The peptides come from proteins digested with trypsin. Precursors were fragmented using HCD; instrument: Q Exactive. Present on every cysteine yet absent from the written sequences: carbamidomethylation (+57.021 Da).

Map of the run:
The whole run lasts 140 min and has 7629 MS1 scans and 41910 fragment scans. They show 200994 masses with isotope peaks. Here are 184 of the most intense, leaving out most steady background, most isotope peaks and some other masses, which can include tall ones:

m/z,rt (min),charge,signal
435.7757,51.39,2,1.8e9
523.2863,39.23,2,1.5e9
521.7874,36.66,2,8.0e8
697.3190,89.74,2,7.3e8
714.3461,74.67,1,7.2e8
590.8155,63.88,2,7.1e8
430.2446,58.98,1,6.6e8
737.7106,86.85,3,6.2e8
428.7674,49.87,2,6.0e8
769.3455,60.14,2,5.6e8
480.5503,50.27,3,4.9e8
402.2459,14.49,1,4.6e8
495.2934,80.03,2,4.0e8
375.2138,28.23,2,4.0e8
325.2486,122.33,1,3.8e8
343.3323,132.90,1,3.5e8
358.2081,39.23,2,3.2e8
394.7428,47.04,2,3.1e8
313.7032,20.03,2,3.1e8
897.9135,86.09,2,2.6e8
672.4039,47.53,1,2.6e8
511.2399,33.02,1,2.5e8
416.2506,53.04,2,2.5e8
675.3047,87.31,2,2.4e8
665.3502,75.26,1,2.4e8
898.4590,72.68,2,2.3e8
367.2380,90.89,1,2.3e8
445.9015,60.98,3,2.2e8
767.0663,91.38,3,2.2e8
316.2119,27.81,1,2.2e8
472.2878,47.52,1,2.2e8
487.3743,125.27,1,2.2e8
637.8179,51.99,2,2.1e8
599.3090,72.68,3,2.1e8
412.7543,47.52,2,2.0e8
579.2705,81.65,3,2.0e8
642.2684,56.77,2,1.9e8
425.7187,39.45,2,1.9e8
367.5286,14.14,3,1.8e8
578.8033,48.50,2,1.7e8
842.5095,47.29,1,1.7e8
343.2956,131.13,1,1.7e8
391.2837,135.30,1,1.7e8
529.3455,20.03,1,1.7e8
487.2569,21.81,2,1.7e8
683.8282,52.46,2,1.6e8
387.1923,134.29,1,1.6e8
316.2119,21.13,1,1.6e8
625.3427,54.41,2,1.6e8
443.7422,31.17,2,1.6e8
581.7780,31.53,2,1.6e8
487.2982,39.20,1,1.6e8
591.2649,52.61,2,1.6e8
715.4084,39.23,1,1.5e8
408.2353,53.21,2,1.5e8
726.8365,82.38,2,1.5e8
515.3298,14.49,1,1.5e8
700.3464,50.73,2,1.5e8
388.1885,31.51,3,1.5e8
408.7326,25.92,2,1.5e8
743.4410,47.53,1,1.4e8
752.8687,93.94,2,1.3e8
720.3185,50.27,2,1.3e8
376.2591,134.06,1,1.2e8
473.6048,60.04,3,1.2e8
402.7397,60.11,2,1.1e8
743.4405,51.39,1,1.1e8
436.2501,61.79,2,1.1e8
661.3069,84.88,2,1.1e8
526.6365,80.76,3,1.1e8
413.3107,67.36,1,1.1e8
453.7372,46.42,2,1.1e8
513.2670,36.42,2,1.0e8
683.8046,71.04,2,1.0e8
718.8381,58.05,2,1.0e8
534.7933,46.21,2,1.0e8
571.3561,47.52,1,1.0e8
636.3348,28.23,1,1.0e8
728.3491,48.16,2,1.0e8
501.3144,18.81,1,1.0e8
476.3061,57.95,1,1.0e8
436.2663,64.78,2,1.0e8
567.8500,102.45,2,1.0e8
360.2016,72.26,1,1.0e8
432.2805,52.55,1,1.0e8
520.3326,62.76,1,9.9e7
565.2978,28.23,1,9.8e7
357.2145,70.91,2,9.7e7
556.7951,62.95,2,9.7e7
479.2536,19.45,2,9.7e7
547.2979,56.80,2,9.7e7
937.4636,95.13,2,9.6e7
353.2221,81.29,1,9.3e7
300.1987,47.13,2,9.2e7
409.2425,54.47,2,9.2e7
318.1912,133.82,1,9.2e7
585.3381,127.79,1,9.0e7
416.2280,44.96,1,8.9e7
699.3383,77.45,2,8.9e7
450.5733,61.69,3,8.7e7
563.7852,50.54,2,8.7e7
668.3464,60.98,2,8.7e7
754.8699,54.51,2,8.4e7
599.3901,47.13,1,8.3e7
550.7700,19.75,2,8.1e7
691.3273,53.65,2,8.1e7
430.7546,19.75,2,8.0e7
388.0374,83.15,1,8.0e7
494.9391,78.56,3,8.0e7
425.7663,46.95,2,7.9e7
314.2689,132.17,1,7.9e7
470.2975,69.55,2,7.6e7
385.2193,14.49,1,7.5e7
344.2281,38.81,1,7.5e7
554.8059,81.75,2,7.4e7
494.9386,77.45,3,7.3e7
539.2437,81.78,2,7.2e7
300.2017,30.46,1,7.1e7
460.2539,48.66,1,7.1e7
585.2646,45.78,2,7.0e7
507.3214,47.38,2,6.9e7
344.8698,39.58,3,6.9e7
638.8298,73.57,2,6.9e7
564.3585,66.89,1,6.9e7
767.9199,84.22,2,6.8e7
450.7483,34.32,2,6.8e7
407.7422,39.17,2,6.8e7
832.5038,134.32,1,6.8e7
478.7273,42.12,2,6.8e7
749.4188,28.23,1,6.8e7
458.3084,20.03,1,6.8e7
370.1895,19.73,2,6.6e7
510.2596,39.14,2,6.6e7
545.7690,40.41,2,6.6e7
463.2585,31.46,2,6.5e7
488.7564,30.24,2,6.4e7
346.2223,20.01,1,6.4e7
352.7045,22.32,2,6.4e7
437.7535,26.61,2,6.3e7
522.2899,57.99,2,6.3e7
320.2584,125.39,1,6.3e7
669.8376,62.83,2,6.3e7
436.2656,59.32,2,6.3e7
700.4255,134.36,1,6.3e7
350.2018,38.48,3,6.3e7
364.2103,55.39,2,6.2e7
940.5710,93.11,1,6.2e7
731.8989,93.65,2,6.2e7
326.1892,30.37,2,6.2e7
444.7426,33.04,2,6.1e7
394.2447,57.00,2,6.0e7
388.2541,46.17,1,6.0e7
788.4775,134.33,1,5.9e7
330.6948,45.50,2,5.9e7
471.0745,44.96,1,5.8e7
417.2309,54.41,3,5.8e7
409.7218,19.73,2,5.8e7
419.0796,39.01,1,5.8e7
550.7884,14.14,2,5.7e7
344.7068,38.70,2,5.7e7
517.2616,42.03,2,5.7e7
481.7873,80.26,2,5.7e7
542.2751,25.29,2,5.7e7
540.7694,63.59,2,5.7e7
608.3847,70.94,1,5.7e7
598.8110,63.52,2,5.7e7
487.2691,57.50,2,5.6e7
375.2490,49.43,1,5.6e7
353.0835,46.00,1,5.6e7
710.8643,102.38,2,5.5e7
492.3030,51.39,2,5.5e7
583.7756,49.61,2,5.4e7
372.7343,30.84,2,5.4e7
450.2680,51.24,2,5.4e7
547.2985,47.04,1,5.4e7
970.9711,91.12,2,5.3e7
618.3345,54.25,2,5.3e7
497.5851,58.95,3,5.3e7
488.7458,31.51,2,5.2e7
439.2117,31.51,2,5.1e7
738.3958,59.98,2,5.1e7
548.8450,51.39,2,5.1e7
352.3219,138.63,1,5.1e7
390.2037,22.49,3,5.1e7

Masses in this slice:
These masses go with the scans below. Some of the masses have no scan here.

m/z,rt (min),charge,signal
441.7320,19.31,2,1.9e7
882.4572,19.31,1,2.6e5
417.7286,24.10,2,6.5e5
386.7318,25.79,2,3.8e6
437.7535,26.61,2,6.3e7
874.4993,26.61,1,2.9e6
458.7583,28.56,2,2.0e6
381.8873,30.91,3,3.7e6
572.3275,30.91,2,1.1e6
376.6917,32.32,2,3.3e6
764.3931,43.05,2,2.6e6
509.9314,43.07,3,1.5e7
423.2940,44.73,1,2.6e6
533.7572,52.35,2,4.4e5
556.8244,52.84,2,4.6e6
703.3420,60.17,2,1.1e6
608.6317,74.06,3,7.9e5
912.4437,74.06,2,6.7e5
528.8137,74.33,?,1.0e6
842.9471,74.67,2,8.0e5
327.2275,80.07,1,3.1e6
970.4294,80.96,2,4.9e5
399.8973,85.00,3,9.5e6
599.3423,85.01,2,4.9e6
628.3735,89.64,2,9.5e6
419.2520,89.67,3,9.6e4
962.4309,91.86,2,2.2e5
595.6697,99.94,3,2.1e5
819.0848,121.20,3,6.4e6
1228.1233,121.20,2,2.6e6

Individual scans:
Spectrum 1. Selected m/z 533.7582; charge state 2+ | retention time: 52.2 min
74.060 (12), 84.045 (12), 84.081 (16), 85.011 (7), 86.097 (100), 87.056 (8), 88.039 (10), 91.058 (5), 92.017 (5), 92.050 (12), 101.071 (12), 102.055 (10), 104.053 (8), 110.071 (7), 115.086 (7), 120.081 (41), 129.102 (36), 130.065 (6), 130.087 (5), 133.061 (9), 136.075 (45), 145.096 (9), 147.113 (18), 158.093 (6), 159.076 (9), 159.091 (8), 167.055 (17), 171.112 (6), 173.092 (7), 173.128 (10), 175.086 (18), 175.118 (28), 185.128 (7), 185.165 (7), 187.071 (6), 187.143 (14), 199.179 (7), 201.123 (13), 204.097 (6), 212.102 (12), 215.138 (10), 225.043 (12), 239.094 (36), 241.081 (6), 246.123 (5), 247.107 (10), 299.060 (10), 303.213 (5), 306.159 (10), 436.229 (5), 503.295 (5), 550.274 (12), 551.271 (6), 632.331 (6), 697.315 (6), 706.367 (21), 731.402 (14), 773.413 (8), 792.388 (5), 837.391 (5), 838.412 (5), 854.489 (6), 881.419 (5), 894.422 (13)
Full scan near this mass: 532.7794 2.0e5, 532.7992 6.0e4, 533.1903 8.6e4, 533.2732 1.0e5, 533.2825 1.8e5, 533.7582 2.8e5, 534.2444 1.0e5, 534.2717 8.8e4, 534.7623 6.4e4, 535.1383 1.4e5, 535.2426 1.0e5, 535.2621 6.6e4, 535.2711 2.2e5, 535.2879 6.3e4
Possible sequences:
1. ATGMGVNGFGR (99%)
Peak annotations: 120.081 imm. F | 175.118 y1 | 706.367 y7 | 894.422 y9 | 74.060 imm. T | 212.102 b3-H2O | 550.274 y5 | 145.096 a2 | 87.056 imm. N | 104.053 imm. M | 173.092 b2 | 158.093 y1-NH3 | 436.229 y4

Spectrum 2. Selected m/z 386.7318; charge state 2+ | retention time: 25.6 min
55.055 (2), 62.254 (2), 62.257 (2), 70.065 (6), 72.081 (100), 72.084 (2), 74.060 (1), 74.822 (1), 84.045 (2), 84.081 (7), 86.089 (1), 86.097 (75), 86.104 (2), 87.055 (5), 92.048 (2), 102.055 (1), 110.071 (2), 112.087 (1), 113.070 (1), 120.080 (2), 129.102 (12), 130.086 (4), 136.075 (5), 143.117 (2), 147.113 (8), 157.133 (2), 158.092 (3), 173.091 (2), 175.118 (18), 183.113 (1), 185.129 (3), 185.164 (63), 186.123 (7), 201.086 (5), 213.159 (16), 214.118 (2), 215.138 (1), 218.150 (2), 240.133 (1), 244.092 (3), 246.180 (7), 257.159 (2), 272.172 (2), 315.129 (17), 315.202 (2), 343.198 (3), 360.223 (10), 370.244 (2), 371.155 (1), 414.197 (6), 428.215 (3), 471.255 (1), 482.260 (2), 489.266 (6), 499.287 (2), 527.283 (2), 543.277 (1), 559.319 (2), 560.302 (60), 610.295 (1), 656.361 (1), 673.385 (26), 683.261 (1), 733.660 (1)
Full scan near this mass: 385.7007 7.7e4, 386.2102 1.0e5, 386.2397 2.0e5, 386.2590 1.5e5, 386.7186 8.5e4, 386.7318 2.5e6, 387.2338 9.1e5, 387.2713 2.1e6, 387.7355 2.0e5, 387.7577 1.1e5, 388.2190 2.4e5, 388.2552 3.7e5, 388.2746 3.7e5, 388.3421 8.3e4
Possible sequences: no confident match

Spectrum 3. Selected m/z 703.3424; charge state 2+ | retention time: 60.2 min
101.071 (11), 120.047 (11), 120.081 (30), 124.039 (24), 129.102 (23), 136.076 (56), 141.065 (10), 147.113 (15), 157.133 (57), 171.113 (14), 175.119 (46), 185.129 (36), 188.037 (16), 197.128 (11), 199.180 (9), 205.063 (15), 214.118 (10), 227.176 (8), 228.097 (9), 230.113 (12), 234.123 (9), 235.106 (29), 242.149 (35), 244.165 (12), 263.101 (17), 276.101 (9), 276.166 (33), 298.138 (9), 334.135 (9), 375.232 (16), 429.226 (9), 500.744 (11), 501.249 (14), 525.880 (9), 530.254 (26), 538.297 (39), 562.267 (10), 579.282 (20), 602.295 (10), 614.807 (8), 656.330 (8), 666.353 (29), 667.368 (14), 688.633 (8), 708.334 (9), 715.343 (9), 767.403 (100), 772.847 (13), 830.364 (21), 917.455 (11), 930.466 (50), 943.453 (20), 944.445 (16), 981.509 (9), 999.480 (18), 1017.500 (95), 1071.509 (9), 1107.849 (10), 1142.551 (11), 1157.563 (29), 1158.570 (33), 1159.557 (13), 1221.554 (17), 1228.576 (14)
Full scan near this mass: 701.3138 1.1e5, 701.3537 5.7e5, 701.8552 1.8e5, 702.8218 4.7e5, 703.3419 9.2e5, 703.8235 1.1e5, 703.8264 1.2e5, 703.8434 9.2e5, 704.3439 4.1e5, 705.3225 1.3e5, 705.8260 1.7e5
Possible sequences:
1. LAGM[+15.9949]SYTQYVTR (99%)
Peak annotations: 767.403 y6 | 1017.500 y8 | 157.133 a2 | 136.076 imm. Y | 930.466 y7 | 175.119 y1 | 538.297 y4 | 185.129 b2 | 242.149 b3 | 276.166 y2 | 1158.570 y10-CH4SO iso1 | 666.353 y5 | 1157.563 y10-CH4SO | 999.480 y8-H2O | 1221.554 y10 | 375.232 y3 | 205.063 internal GM[+15.9949] | 230.113 internal TQ | 101.071 imm. Q | 500.744 y8-NH3++ | 276.101 internal AGM[+15.9949]

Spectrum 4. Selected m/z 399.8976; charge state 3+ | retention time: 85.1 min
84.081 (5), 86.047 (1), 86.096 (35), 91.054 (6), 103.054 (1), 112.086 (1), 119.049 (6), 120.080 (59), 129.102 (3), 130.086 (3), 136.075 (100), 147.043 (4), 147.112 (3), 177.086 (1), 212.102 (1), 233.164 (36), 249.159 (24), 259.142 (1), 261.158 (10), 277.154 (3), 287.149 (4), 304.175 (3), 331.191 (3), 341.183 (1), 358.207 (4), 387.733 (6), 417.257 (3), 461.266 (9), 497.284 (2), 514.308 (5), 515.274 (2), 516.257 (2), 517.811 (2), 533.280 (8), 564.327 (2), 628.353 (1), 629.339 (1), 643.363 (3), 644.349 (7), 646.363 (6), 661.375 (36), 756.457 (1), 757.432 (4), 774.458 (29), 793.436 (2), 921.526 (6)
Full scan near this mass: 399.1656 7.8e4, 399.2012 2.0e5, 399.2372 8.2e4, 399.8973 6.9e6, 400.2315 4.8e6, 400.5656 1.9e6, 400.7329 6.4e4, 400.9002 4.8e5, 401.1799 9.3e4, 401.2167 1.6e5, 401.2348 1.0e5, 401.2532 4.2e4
Possible sequences:
1. YLFLFRPNK (99%)
Peak annotations: 136.075 imm. Y | 120.080 imm. F | 661.375 y5 | 86.096 imm. L/I | 774.458 y6 | 249.159 a2 | 261.158 y2 | 461.266 y7++ | 644.349 y5-NH3 | 387.733 y6++ | 921.526 y7 | 84.081 imm. K-NH3 | 514.308 y4 | 358.207 y3 | 757.432 y6-NH3 | 147.112 y1 | 130.086 y1-NH3 | 277.154 b2 | 304.175 internal FR | 129.102 y1-H2O | 331.191 y5++ | 417.257 internal LFR | 564.327 internal FLFR | 497.284 y4-NH3 | 517.811 y8++ | 515.274 internal FRPN | 212.102 internal PN | 341.183 y3-NH3 | 259.142 b2-H2O | 112.086 imm. R-NH3

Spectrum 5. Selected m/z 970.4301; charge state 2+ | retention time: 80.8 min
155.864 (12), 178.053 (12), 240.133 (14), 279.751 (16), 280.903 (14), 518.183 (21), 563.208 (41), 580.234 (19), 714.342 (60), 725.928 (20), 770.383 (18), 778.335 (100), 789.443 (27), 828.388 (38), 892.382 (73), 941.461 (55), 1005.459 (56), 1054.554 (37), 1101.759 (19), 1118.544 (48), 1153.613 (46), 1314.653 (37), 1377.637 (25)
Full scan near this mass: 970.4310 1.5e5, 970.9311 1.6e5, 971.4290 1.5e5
Possible sequences:
1. FDDNACVLLNPSE[+14.0157]EM[+15.9949]R (20%)
2. FDDNACVLLNPSEE[+14.0157]M[+15.9949]R (20%)
3. anything else (60%)
Same sequence; the site is what is uncertain.
Peak annotations (top candidate): 778.335 y6 | 892.382 y7 | 714.342 y6-CH4SO | 1005.459 y8 | 941.461 y8-CH4SO | 1118.544 y9 | 1153.613 y10-CH4SO | 563.208 b5 | 1377.637 y11

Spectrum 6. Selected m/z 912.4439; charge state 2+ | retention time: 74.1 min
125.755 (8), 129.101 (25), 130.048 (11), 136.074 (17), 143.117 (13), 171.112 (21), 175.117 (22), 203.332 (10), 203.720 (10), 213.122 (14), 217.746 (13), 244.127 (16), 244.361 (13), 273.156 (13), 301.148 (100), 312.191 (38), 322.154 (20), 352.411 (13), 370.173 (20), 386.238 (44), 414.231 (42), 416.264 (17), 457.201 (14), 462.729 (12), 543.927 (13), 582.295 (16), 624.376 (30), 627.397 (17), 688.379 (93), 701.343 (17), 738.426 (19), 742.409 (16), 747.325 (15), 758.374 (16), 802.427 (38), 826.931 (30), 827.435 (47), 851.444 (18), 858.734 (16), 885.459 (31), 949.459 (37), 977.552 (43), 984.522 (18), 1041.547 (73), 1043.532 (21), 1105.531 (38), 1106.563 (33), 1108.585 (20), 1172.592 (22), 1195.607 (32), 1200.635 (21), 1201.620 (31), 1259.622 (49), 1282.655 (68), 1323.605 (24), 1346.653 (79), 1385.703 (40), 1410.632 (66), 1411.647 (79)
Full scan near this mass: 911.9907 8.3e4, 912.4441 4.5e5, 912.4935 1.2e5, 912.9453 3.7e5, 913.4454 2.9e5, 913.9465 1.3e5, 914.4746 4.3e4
Possible sequences:
1. SGVGISSMGVM[+15.9949]NPGLVM[+15.9949]R (99%)
Peak annotations: 301.148 b4 | 688.379 y6 | 1411.647 y13 iso1 | 1041.547 y10-CH4SO | 1410.632 y13 | 386.238 a5 | 414.231 b5 | 1105.531 y10 | 802.427 y7 | 949.459 y8 | 885.459 y8-CH4SO | 624.376 y6-CH4SO | 1323.605 y12 | 175.117 y1 | 322.154 y2 | 984.522 y9-CH4SO | 244.127 b3 | 273.156 a4

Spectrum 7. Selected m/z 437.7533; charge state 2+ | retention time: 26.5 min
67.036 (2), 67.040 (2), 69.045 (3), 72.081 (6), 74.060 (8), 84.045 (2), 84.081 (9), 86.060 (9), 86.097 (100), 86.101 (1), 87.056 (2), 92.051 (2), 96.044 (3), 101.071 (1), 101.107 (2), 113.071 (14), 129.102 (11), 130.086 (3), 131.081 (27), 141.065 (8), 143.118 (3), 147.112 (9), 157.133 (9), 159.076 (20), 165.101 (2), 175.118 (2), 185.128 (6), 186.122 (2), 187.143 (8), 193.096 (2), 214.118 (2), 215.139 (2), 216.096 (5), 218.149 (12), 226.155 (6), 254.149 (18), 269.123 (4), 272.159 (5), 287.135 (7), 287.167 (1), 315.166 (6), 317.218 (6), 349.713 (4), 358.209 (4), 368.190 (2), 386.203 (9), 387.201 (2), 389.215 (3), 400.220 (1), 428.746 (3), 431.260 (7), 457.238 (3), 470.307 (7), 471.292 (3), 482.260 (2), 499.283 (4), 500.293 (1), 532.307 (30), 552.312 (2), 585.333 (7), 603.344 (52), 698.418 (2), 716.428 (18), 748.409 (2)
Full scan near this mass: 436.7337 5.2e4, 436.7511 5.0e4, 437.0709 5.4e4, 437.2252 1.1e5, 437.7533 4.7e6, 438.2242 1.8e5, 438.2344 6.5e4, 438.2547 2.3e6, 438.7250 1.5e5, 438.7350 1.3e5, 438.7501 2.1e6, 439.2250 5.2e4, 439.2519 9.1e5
Possible sequences:
1. GTLATNVAK (99%)
Peak annotations: 86.097 imm. L/I | 603.344 y6 | 532.307 y5 | 131.081 a2 | 159.076 b2 | 716.428 y7 | 254.149 b3-H2O | 218.149 y2 | 129.102 y1-H2O | 157.133 internal LA-CO | 147.112 y1 | 84.081 imm. K-NH3 | 386.203 internal ATNV | 141.065 b2-H2O | 187.143 internal TL-CO | 74.060 imm. T | 287.135 internal ATN | 431.260 y4 | 585.333 y6-H2O | 72.081 imm. V | 185.128 internal LA | 315.166 internal TNV | 317.218 y3 | 216.096 internal TN | 272.159 b3 | 349.713 y7-H2O++ | 269.123 internal ATN-H2O | 130.086 y1-NH3 | 428.746 parent-H2O++ | 214.118 internal NV | 101.107 imm. K | 87.056 imm. N | 215.139 internal TL | 186.122 internal NV-CO | 698.418 y7-H2O | 400.220 internal LATN

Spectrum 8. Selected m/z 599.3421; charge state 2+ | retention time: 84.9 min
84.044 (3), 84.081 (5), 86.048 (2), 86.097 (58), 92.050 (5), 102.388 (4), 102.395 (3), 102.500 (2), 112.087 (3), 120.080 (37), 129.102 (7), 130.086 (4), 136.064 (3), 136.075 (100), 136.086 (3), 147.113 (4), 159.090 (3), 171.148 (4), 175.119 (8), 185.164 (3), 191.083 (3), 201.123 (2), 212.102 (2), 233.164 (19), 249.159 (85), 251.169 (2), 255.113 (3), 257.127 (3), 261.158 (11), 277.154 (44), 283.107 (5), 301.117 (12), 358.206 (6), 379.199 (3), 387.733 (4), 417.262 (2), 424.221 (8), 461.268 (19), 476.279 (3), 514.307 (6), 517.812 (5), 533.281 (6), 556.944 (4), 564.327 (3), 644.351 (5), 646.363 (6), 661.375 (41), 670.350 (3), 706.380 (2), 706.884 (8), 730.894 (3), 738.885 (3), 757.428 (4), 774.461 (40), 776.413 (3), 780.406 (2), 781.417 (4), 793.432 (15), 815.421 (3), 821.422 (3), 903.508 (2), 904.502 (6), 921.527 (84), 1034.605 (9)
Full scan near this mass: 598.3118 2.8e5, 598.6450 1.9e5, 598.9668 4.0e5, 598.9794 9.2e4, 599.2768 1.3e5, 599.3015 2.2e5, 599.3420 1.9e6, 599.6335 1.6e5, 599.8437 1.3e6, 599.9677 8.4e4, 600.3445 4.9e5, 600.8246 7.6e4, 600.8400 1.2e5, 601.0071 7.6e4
The same neutral mass as scan 4, in a different charge state and at about the same time. Recurring here: that scan's y3, y4, y5, y6, y6++, y7, y7++ and y8++.
Possible sequences:
1. YLFLFRPNK (99%)
Peak annotations: 136.075 imm. Y | 249.159 a2 | 921.527 y7 | 86.097 imm. L/I | 277.154 b2 | 661.375 y5 | 774.461 y6 | 120.080 imm. F | 461.268 y7++ | 261.158 y2 | 1034.605 y8 | 424.221 b3 | 129.102 y1-H2O | 904.502 y7-NH3 | 358.206 y3 | 514.307 y4 | 517.812 y8++ | 84.081 imm. K-NH3 | 644.351 y5-NH3 | 130.086 y1-NH3 | 147.113 y1 | 757.428 y6-NH3 | 387.733 y6++ | 564.327 internal FLFR | 112.087 imm. R-NH3 | 212.102 internal PN | 417.262 internal LFR

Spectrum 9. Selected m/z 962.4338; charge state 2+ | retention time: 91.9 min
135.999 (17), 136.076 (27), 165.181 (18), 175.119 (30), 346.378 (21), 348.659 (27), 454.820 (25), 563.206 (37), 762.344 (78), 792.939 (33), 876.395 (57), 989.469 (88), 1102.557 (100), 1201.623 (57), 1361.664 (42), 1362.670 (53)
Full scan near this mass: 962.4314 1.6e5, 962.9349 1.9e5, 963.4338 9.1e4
Possible sequences:
1. FDDNACVLLNPSE[+14.0157]EMR (20%)
2. FDDNACVLLNPSEE[+14.0157]MR (20%)
3. anything else (60%)
Same sequence; the site is what is uncertain.
Peak annotations (top candidate): 1102.557 y9 | 989.469 y8 | 762.344 y6 | 876.395 y7 | 1201.623 y10 | 1362.670 y11 iso1 | 1361.664 y11 | 563.206 b5 | 175.119 y1

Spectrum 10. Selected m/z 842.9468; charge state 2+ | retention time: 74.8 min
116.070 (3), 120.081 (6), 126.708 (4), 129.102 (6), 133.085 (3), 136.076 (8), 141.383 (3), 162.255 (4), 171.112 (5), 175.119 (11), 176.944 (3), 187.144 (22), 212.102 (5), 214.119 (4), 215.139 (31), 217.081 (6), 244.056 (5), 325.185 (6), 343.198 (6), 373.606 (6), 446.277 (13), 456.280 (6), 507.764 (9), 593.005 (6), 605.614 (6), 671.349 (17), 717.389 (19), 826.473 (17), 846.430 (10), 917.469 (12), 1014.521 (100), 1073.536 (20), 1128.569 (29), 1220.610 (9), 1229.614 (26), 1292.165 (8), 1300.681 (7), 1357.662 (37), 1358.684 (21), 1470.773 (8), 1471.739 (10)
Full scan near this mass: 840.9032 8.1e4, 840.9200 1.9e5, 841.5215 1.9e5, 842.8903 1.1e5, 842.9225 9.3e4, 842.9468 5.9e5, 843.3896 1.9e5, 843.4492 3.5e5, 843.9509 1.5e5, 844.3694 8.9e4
Possible sequences:
1. TLIGATNPAEAAEGTIR (99%)
Peak annotations: 1014.521 y10 | 1357.662 y14 | 215.139 b2 | 1128.569 y11 | 1229.614 y12 | 187.144 a2 | 717.389 y7 | 446.277 y4 | 917.469 y9 | 175.119 y1 | 846.430 y8 | 507.764 y10++ | 456.280 b5 | 343.198 internal IGAT | 212.102 internal NP | 171.112 internal IG

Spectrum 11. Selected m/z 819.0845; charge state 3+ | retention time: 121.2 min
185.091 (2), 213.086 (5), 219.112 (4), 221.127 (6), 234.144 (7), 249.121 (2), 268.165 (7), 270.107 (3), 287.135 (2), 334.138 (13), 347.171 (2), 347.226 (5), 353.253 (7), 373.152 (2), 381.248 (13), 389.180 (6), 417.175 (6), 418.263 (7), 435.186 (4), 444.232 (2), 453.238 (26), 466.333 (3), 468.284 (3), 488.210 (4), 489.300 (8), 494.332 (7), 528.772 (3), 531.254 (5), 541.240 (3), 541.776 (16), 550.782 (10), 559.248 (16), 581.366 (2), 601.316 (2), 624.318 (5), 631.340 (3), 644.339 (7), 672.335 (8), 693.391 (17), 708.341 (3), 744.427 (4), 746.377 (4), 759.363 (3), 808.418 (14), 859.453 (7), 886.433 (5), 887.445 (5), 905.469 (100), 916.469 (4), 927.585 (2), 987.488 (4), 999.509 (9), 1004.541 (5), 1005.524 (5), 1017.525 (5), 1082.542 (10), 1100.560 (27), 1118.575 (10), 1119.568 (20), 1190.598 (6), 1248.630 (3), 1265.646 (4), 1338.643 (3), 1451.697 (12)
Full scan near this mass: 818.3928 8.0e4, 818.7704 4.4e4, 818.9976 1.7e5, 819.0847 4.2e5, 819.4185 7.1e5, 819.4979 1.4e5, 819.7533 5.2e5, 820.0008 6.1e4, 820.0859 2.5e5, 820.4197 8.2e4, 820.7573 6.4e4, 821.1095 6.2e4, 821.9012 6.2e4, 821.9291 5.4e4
Possible sequences:
1. LPGAISFDGTQFSDIPDGFAALSK selected as M+1 (90%)
Peak annotations: 905.469 y9 | 453.238 y9++ | 693.391 y7 | 559.248 internal PDGFAA | 808.418 y8 | 489.300 y5 | 268.165 b3 | 418.263 y4 | 234.144 y2 | 417.175 internal PDGF | 347.226 y3 | 488.210 internal PDGFA | 270.107 internal PDG | 287.135 internal GTQ | 347.171 internal GFAA | 444.232 y9-H2O++

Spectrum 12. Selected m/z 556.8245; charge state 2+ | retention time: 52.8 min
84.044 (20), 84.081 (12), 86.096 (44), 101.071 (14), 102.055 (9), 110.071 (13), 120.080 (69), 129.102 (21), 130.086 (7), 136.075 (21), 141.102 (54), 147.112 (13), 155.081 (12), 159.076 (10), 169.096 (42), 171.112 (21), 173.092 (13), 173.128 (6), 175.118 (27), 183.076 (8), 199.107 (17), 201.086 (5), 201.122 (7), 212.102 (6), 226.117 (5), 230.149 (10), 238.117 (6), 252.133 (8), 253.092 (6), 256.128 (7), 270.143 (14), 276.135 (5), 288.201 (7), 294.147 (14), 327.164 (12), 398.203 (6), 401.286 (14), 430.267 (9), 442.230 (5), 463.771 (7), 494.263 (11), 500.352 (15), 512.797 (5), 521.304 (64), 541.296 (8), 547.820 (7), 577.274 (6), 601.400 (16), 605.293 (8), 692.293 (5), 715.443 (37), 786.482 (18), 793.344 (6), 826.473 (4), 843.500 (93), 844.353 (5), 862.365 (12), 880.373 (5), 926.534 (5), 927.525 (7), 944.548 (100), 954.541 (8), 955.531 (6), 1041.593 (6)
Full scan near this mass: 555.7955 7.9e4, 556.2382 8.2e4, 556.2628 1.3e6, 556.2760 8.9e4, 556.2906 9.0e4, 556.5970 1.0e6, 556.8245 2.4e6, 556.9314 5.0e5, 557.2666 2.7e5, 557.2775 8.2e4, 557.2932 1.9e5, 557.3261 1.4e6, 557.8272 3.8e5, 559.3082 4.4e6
Possible sequences:
1. APTGANTVLLR (99%)
Peak annotations: 944.548 y9 | 843.500 y8 | 521.304 y10++ | 141.102 a2 | 86.096 imm. L/I | 169.096 b2 | 715.443 y6 | 175.118 y1 | 171.112 internal PT-CO | 786.482 y7 | 199.107 internal PT | 601.400 y5 | 500.352 y4 | 401.286 y3 | 270.143 b3 | 327.164 b4 | 159.076 internal TG | 252.133 b3-H2O | 288.201 y2 | 201.122 internal TV | 927.525 y9-NH3 | 463.771 y9-H2O++ | 547.820 parent-H2O++ | 256.128 internal PTG | 1041.593 y10 | 173.128 internal TV-CO | 238.117 internal PTG-H2O | 398.203 b5 | 926.534 y9-H2O | 826.473 y8-NH3

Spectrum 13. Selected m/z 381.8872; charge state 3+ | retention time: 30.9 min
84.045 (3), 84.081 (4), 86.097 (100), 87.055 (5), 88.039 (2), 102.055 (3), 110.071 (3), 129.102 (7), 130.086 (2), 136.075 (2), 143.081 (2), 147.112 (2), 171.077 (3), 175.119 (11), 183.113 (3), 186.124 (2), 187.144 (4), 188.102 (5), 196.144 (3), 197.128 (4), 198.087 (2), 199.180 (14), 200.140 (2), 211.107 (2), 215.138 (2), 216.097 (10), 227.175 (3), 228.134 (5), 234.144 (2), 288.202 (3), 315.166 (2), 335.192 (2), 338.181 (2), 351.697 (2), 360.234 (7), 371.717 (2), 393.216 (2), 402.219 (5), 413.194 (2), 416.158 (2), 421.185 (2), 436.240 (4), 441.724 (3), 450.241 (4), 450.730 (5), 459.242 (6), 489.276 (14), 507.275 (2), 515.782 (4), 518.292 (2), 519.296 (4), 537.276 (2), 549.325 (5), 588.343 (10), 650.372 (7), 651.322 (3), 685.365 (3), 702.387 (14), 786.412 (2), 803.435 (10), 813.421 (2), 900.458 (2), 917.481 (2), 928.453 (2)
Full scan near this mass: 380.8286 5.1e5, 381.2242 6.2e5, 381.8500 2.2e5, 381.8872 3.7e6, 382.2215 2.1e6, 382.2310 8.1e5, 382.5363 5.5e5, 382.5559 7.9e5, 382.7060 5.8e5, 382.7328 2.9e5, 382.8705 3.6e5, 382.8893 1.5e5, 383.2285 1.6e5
Possible sequences:
1. ILNTNVEGKR (99%)
Peak annotations: 86.097 imm. L/I | 489.276 y4 | 702.387 y6 | 199.180 a2 | 175.119 y1 | 803.435 y7 | 588.343 y5 | 216.097 internal NT | 360.234 y3 | 459.242 y8++ | 188.102 internal NT-CO | 228.134 internal LN | 87.055 imm. N | 402.219 y7++ | 450.730 y8-NH3++ | 515.782 y9++ | 450.241 y8-H2O++ | 84.081 imm. K-NH3 | 84.045 imm. E-H2O | 102.055 imm. E | 685.365 y6-NH3 | 227.175 b2 | 917.481 y8 | 507.275 y9-NH3++ | 351.697 y6++ | 200.140 internal LN-CO | 186.124 internal GK | 198.087 internal NT-H2O | 786.412 y7-NH3 | 315.166 internal TNV | 393.216 y7-H2O++ | 900.458 y8-NH3

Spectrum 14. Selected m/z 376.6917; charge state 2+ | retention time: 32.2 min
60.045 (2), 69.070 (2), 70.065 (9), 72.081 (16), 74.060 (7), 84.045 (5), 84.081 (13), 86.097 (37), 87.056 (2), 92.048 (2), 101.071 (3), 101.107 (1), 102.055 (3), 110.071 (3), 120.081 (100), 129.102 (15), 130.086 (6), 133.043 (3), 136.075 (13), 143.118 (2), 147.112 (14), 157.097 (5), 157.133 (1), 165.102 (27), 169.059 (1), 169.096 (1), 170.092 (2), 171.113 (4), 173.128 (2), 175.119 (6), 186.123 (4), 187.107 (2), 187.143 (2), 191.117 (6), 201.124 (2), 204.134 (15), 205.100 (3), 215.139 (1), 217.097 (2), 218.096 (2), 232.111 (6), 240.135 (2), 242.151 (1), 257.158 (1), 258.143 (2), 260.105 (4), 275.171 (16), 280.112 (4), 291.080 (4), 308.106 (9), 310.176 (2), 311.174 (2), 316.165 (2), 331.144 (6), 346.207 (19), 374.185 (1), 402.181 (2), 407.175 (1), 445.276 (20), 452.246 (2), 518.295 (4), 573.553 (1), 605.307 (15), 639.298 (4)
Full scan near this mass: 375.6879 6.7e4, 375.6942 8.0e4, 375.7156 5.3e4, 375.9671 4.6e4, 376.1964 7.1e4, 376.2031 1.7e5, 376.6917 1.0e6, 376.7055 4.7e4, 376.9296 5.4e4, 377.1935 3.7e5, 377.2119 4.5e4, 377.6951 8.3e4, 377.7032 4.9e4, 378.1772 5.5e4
Possible sequences: unidentified

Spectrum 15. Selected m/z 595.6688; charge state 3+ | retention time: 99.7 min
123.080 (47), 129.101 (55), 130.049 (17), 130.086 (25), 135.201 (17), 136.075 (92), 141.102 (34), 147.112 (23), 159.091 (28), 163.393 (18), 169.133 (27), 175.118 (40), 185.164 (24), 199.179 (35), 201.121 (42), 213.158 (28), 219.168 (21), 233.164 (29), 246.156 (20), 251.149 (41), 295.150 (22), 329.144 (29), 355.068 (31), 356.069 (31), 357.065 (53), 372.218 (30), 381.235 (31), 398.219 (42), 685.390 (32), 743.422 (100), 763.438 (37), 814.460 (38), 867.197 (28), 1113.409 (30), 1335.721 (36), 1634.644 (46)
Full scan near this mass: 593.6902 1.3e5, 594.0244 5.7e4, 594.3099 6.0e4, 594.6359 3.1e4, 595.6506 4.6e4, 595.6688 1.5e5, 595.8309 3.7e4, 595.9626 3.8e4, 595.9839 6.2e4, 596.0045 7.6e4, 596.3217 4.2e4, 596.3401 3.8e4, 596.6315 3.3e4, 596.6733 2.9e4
Possible sequences: unidentified

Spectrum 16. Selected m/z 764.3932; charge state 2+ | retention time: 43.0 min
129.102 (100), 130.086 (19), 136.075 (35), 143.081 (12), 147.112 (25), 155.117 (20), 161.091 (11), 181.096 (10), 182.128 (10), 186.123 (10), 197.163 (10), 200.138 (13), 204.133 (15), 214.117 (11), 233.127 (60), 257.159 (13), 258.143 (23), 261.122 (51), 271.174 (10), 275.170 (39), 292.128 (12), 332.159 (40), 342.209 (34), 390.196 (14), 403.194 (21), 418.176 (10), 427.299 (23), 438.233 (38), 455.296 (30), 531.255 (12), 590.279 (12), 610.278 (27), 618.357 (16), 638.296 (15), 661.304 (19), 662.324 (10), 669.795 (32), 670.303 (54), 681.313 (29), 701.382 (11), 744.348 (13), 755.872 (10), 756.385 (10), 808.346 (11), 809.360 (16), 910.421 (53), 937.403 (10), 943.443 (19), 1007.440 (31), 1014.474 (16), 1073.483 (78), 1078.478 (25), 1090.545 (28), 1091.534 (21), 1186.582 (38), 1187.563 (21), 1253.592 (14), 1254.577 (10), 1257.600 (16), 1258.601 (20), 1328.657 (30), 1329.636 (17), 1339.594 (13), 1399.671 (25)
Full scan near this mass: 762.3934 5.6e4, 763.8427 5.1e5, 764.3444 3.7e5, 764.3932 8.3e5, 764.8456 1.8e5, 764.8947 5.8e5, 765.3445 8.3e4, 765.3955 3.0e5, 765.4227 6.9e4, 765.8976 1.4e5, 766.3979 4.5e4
Possible sequences:
1. KAAALYTQAGDYQK (99%)
Peak annotations: 129.102 y1-H2O | 1073.483 y9 | 910.421 y8 | 275.170 y2 | 1186.582 y10 | 438.233 y3 | 136.075 imm. Y | 342.209 b4 | 1328.657 y12 | 455.296 b5 | 681.313 y6 | 1090.545 b11 | 610.278 y5 | 147.112 y1 | 1399.671 y13 | 427.299 a5 | 258.143 y2-NH3 | 1258.601 y11 iso1 | 130.086 y1-NH3 | 618.357 b6 | 1257.600 y11 | 1253.592 b12 | 200.138 b2 | 257.159 y2-H2O | 292.128 internal YQ | 143.081 internal AA | 214.117 internal AAA | 755.872 parent-NH3++ | 271.174 b3 | 182.128 b2-H2O
Apparently also in the isolation window: STPYAAQM[+15.9949]AAEDAGK (2+), giving 204.133 y2 | 390.196 y4 | 808.346 y8 | 937.403 b9 | 1007.440 y10 | 1078.478 y11

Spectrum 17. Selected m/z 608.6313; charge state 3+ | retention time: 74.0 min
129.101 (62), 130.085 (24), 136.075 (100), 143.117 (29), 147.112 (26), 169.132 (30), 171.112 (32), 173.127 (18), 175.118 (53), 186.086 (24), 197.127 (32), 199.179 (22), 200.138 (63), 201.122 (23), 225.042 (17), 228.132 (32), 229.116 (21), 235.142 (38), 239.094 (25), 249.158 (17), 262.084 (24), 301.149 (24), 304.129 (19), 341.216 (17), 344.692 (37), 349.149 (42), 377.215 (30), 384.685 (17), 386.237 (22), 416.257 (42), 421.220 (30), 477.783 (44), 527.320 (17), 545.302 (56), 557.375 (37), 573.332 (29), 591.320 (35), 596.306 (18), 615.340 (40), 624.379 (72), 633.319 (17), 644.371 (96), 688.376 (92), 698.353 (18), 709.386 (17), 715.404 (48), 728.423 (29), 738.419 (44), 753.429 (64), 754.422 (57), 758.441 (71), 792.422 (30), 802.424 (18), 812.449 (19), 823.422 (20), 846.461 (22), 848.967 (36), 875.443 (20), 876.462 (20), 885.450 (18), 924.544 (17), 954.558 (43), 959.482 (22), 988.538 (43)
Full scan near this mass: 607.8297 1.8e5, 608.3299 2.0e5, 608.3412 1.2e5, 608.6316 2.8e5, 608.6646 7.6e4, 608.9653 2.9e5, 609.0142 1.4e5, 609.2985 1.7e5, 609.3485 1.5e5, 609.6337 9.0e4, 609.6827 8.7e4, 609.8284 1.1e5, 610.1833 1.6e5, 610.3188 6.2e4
The same neutral mass as scan 6, in a different charge state and at about the same time. The peaks in common include that scan's b4, y1, y6 and y7.
Possible sequences:
1. SGVGISSMGVM[+15.9949]NPGLVM[+15.9949]R (65%)
2. SGVGISSM[+15.9949]GVMNPGLVM[+15.9949]R (25%)
Same sequence; the site is what is uncertain.
Peak annotations (top candidate): 688.376 y6 | 624.379 y6-CH4SO | 175.118 y1 | 738.419 y7-CH4SO | 344.692 y6++ | 591.320 y5 | 421.220 y3 | 301.149 b4 | 885.450 y8-CH4SO | 802.424 y7

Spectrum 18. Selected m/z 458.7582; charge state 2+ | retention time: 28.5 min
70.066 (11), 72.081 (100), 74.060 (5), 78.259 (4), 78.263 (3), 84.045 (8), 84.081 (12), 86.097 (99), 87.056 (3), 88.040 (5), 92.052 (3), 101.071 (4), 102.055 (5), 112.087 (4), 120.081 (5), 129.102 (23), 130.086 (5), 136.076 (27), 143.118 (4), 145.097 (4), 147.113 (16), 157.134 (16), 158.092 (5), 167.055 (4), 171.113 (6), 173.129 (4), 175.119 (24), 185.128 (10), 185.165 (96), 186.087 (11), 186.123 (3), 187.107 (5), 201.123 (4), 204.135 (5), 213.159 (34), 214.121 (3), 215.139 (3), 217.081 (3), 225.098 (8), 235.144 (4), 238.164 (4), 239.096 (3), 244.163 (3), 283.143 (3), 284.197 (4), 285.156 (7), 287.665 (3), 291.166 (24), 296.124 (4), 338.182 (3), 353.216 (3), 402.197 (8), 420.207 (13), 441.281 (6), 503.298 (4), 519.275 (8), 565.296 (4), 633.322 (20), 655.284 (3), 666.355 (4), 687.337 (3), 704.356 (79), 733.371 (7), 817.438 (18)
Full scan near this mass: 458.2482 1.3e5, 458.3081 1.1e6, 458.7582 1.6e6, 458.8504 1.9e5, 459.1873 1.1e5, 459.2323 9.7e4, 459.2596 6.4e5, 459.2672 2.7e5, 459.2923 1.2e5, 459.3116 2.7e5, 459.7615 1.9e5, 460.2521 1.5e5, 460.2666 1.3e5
Possible sequences:
1. VLANVESGK (99%)
Peak annotations: 72.081 imm. V | 86.097 imm. L/I | 185.165 a2 | 704.356 y7 | 213.159 b2 | 291.166 y3 | 129.102 y1-H2O | 633.322 y6 | 817.438 y8 | 147.113 y1 | 157.134 internal LA-CO | 420.207 y4 | 84.081 imm. K-NH3 | 186.087 internal AN | 185.128 internal LA | 519.275 y5 | 84.045 imm. E-H2O | 402.197 y4-H2O | 285.156 internal ANV | 158.092 internal AN-CO | 204.135 y2 | 102.055 imm. E | 130.086 y1-NH3 | 187.107 y2-NH3 | 284.197 b3 | 186.123 y2-H2O | 214.121 internal NV | 87.056 imm. N | 217.081 internal ES | 687.337 y7-NH3

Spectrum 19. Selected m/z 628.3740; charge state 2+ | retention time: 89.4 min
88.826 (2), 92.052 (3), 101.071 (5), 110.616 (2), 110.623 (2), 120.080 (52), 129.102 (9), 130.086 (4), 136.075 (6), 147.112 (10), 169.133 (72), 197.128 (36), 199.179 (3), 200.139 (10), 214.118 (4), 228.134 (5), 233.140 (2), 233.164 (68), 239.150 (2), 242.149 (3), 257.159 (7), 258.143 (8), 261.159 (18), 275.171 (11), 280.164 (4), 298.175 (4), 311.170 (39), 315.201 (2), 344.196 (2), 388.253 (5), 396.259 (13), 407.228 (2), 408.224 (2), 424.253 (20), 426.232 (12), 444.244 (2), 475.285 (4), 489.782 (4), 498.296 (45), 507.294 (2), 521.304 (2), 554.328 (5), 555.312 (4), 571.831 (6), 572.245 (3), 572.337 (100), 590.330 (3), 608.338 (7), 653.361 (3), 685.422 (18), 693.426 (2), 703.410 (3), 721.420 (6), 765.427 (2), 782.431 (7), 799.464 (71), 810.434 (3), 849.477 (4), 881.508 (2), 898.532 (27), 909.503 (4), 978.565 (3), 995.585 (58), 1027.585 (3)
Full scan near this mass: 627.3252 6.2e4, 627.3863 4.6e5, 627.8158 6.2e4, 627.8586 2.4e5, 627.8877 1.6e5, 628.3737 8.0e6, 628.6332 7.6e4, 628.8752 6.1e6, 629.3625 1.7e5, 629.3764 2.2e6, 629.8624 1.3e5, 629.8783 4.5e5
Possible sequences:
1. IFPVNLPSIQK (99%)
Peak annotations: 572.337 y5 | 169.133 internal PV-CO | 799.464 y7 | 233.164 a2 | 995.585 y9 | 120.080 imm. F | 498.296 y9++ | 311.170 internal PVN | 197.128 internal PV | 898.532 y8 | 424.253 internal PVNL | 685.422 y6 | 261.159 b2 | 426.232 internal PSIQ | 275.171 y2 | 147.112 y1 | 200.139 internal NL-CO | 129.102 y1-H2O | 258.143 y2-NH3 | 782.431 y7-NH3 | 257.159 y2-H2O | 608.338 internal PVNLPS | 571.831 y10++ | 554.328 y5-H2O | 228.134 internal NL | 388.253 y3 | 101.071 imm. Q | 130.086 y1-NH3 | 489.782 y9-NH3++ | 475.285 y4 | 280.164 internal LPS-H2O | 298.175 internal LPS | 555.312 y5-NH3 | 214.118 internal VN | 242.149 internal IQ | 978.565 y9-NH3 | 344.196 internal FPV | 521.304 internal PVNLP | 881.508 y8-NH3

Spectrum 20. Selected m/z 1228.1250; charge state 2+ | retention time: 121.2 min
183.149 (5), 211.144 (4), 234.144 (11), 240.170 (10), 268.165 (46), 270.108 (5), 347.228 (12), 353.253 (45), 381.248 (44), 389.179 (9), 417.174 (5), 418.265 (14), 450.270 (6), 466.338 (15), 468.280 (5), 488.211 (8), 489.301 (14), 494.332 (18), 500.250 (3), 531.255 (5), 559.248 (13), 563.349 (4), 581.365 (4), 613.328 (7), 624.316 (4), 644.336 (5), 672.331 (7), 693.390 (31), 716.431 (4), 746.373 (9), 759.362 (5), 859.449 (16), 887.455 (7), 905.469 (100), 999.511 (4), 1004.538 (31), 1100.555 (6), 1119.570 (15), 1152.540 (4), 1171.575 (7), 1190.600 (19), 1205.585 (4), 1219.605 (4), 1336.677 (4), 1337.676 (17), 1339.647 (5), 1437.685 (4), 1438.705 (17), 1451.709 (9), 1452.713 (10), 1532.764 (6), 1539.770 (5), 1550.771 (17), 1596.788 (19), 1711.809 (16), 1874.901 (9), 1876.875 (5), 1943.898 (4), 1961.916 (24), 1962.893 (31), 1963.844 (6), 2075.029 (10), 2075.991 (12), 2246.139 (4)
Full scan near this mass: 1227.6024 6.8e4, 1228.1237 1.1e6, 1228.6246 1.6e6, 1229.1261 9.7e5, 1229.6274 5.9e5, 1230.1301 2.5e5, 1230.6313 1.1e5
Possible sequences:
1. LPGAISFDGTQFSDIPDGFAALSK selected as M+1 (85%)
2. anything else (15%)
Peak annotations: 905.469 y9 | 268.165 b3 | 693.390 y7 | 1596.788 y15 | 418.265 y4 | 489.301 y5 | 559.248 internal PDGFAA | 347.228 y3 | 234.144 y2 | 240.170 a3 | 488.211 internal PDGFA | 887.455 y9-H2O | 417.174 internal PDGF | 183.149 a2 | 270.108 internal PDG | 211.144 b2

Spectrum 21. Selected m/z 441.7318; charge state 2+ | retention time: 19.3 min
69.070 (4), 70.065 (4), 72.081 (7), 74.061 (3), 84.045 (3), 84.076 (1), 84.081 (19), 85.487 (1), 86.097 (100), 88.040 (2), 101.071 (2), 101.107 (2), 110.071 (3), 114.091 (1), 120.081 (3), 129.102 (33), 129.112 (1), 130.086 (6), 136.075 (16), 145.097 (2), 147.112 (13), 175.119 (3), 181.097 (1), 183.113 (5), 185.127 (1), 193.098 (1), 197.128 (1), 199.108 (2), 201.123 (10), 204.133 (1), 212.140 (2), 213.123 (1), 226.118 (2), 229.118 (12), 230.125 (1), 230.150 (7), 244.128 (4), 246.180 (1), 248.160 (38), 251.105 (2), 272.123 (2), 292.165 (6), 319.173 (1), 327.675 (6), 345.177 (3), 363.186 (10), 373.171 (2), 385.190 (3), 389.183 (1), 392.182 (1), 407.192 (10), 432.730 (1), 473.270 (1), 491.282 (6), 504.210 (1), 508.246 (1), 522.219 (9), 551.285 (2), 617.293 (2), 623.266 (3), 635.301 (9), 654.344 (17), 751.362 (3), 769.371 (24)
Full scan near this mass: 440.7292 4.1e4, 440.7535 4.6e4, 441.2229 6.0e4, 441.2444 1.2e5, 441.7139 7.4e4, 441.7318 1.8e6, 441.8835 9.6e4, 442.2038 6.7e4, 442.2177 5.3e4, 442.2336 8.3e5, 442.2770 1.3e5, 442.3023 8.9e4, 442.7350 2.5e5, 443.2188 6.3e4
Possible sequences:
1. IDYKDTK (99%)
Peak annotations: 86.097 imm. L/I | 248.160 y2 | 129.102 y1-H2O | 769.371 y6 | 84.081 imm. K-NH3 | 654.344 y5 | 136.075 imm. Y | 147.112 y1 | 229.118 b2 | 201.123 a2 | 363.186 y3 | 407.192 internal DYK | 635.301 b5 | 522.219 internal DYKD | 230.150 y2-H2O | 327.675 y5++ | 491.282 y4 | 292.165 internal YK | 130.086 y1-NH3 | 244.128 internal KD | 345.177 y3-H2O | 74.061 imm. T | 751.362 y6-H2O | 385.190 y6++ | 101.107 imm. K | 617.293 b5-H2O | 88.040 imm. D | 473.270 y4-H2O | 392.182 b3 | 432.730 parent-H2O++

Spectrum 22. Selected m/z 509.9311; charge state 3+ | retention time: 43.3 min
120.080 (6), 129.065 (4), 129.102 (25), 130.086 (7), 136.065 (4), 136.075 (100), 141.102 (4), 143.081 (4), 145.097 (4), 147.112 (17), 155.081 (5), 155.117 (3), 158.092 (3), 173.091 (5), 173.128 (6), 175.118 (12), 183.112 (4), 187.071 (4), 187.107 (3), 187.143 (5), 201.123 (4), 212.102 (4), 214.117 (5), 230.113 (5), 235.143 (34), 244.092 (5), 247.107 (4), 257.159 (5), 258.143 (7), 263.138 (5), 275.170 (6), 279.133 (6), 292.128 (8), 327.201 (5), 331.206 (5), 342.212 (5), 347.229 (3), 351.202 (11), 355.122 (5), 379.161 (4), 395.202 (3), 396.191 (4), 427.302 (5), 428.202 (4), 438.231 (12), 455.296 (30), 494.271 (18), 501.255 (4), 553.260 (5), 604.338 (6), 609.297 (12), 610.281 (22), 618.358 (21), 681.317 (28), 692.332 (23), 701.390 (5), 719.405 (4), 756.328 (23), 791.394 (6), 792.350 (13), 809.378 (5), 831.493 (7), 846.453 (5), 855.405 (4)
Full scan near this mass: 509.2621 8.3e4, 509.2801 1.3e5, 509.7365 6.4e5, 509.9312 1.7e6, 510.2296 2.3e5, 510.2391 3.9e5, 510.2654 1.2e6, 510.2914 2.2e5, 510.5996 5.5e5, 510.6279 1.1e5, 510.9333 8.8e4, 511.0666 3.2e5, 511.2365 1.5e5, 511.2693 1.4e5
Same neutral mass as scan 16, in a different charge state and at about the same time. Recurring here: that scan's b4, b5, b6, y1, y2, y3, y5 and y6.
Possible sequences:
1. KAAALYTQAGDYQK (99%)
Peak annotations: 136.075 imm. Y | 455.296 b5 | 681.317 y6 | 129.102 y1-H2O | 610.281 y5 | 618.358 b6 | 147.112 y1 | 792.350 y7-NH3 | 438.231 y3 | 351.202 b7-H2O++ | 292.128 internal YQ | 258.143 y2-NH3 | 130.086 y1-NH3 | 275.170 y2 | 701.390 b7-H2O | 257.159 y2-H2O | 214.117 internal AAA | 342.212 b4 | 427.302 a5 | 809.378 y7 | 230.113 internal TQ | 244.092 internal AGD | 553.260 y4 | 327.201 internal AAAL | 396.191 y7-H2O++ | 719.405 b7 | 143.081 internal AA | 183.112 b2-NH3 | 212.102 internal TQ-H2O | 129.065 internal AG

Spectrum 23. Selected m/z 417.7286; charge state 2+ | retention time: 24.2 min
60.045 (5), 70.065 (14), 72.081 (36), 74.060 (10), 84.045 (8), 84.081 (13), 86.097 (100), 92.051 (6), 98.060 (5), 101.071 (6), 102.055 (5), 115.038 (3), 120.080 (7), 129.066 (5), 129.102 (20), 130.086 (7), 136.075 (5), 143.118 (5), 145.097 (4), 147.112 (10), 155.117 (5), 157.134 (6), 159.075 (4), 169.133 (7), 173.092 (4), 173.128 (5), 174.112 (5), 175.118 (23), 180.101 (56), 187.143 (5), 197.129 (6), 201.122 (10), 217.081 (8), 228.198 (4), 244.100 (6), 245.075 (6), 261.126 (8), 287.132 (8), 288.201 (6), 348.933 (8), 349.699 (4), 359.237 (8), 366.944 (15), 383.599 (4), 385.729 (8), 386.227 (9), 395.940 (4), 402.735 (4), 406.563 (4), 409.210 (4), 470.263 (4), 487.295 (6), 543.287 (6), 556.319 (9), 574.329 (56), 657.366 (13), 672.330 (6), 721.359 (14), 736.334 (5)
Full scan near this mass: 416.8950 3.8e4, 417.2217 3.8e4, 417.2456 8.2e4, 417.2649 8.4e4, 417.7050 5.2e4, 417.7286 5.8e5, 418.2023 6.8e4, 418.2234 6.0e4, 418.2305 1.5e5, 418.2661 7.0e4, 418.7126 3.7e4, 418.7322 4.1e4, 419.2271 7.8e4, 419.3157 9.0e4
Possible sequences:
1. LM[+15.9949]SQALR (95%)
Peak annotations: 86.097 imm. L/I | 574.329 y5 | 175.118 y1 | 721.359 y6 | 657.366 y6-CH4SO | 556.319 y5-H2O | 359.237 y3 | 385.729 parent-CH4SO++ | 84.045 imm. Q-NH3 | 287.132 internal SQA | 261.126 b2 | 487.295 y4 | 101.071 imm. Q | 197.129 b2-CH4SO | 288.201 y2 | 60.045 imm. S | 470.263 y4-NH3 | 409.210 parent-NH3++

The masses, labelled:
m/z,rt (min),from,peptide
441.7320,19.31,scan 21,IDYKDTK
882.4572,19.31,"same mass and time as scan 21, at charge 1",IDYKDTK
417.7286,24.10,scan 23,LM[+15.9949]SQALR
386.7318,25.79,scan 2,unknown
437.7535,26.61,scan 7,GTLATNVAK
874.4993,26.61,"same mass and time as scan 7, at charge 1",GTLATNVAK
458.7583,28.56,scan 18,VLANVESGK
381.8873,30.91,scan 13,ILNTNVEGKR
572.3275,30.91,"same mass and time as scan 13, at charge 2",ILNTNVEGKR
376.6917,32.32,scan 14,unknown
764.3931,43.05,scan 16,KAAALYTQAGDYQK
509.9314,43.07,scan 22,KAAALYTQAGDYQK
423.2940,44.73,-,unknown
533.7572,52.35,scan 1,ATGMGVNGFGR
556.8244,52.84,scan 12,APTGANTVLLR
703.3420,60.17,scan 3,LAGM[+15.9949]SYTQYVTR
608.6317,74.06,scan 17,SGVGISSMGVM[+15.9949]NPGLVM[+15.9949]R (site uncertain)
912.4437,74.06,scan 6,SGVGISSMGVM[+15.9949]NPGLVM[+15.9949]R
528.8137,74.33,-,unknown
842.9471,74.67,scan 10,TLIGATNPAEAAEGTIR
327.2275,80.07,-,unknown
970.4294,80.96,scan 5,FDDNACVLLNPSE[+14.0157]EM[+15.9949]R (only a guess)
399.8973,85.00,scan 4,YLFLFRPNK
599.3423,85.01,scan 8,YLFLFRPNK
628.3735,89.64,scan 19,IFPVNLPSIQK
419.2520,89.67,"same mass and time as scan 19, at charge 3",IFPVNLPSIQK
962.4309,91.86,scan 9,FDDNACVLLNPSE[+14.0157]EMR (only a guess)
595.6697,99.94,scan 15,unknown
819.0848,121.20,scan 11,LPGAISFDGTQFSDIPDGFAALSK selected as M+1
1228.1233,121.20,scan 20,LPGAISFDGTQFSDIPDGFAALSK selected as M+1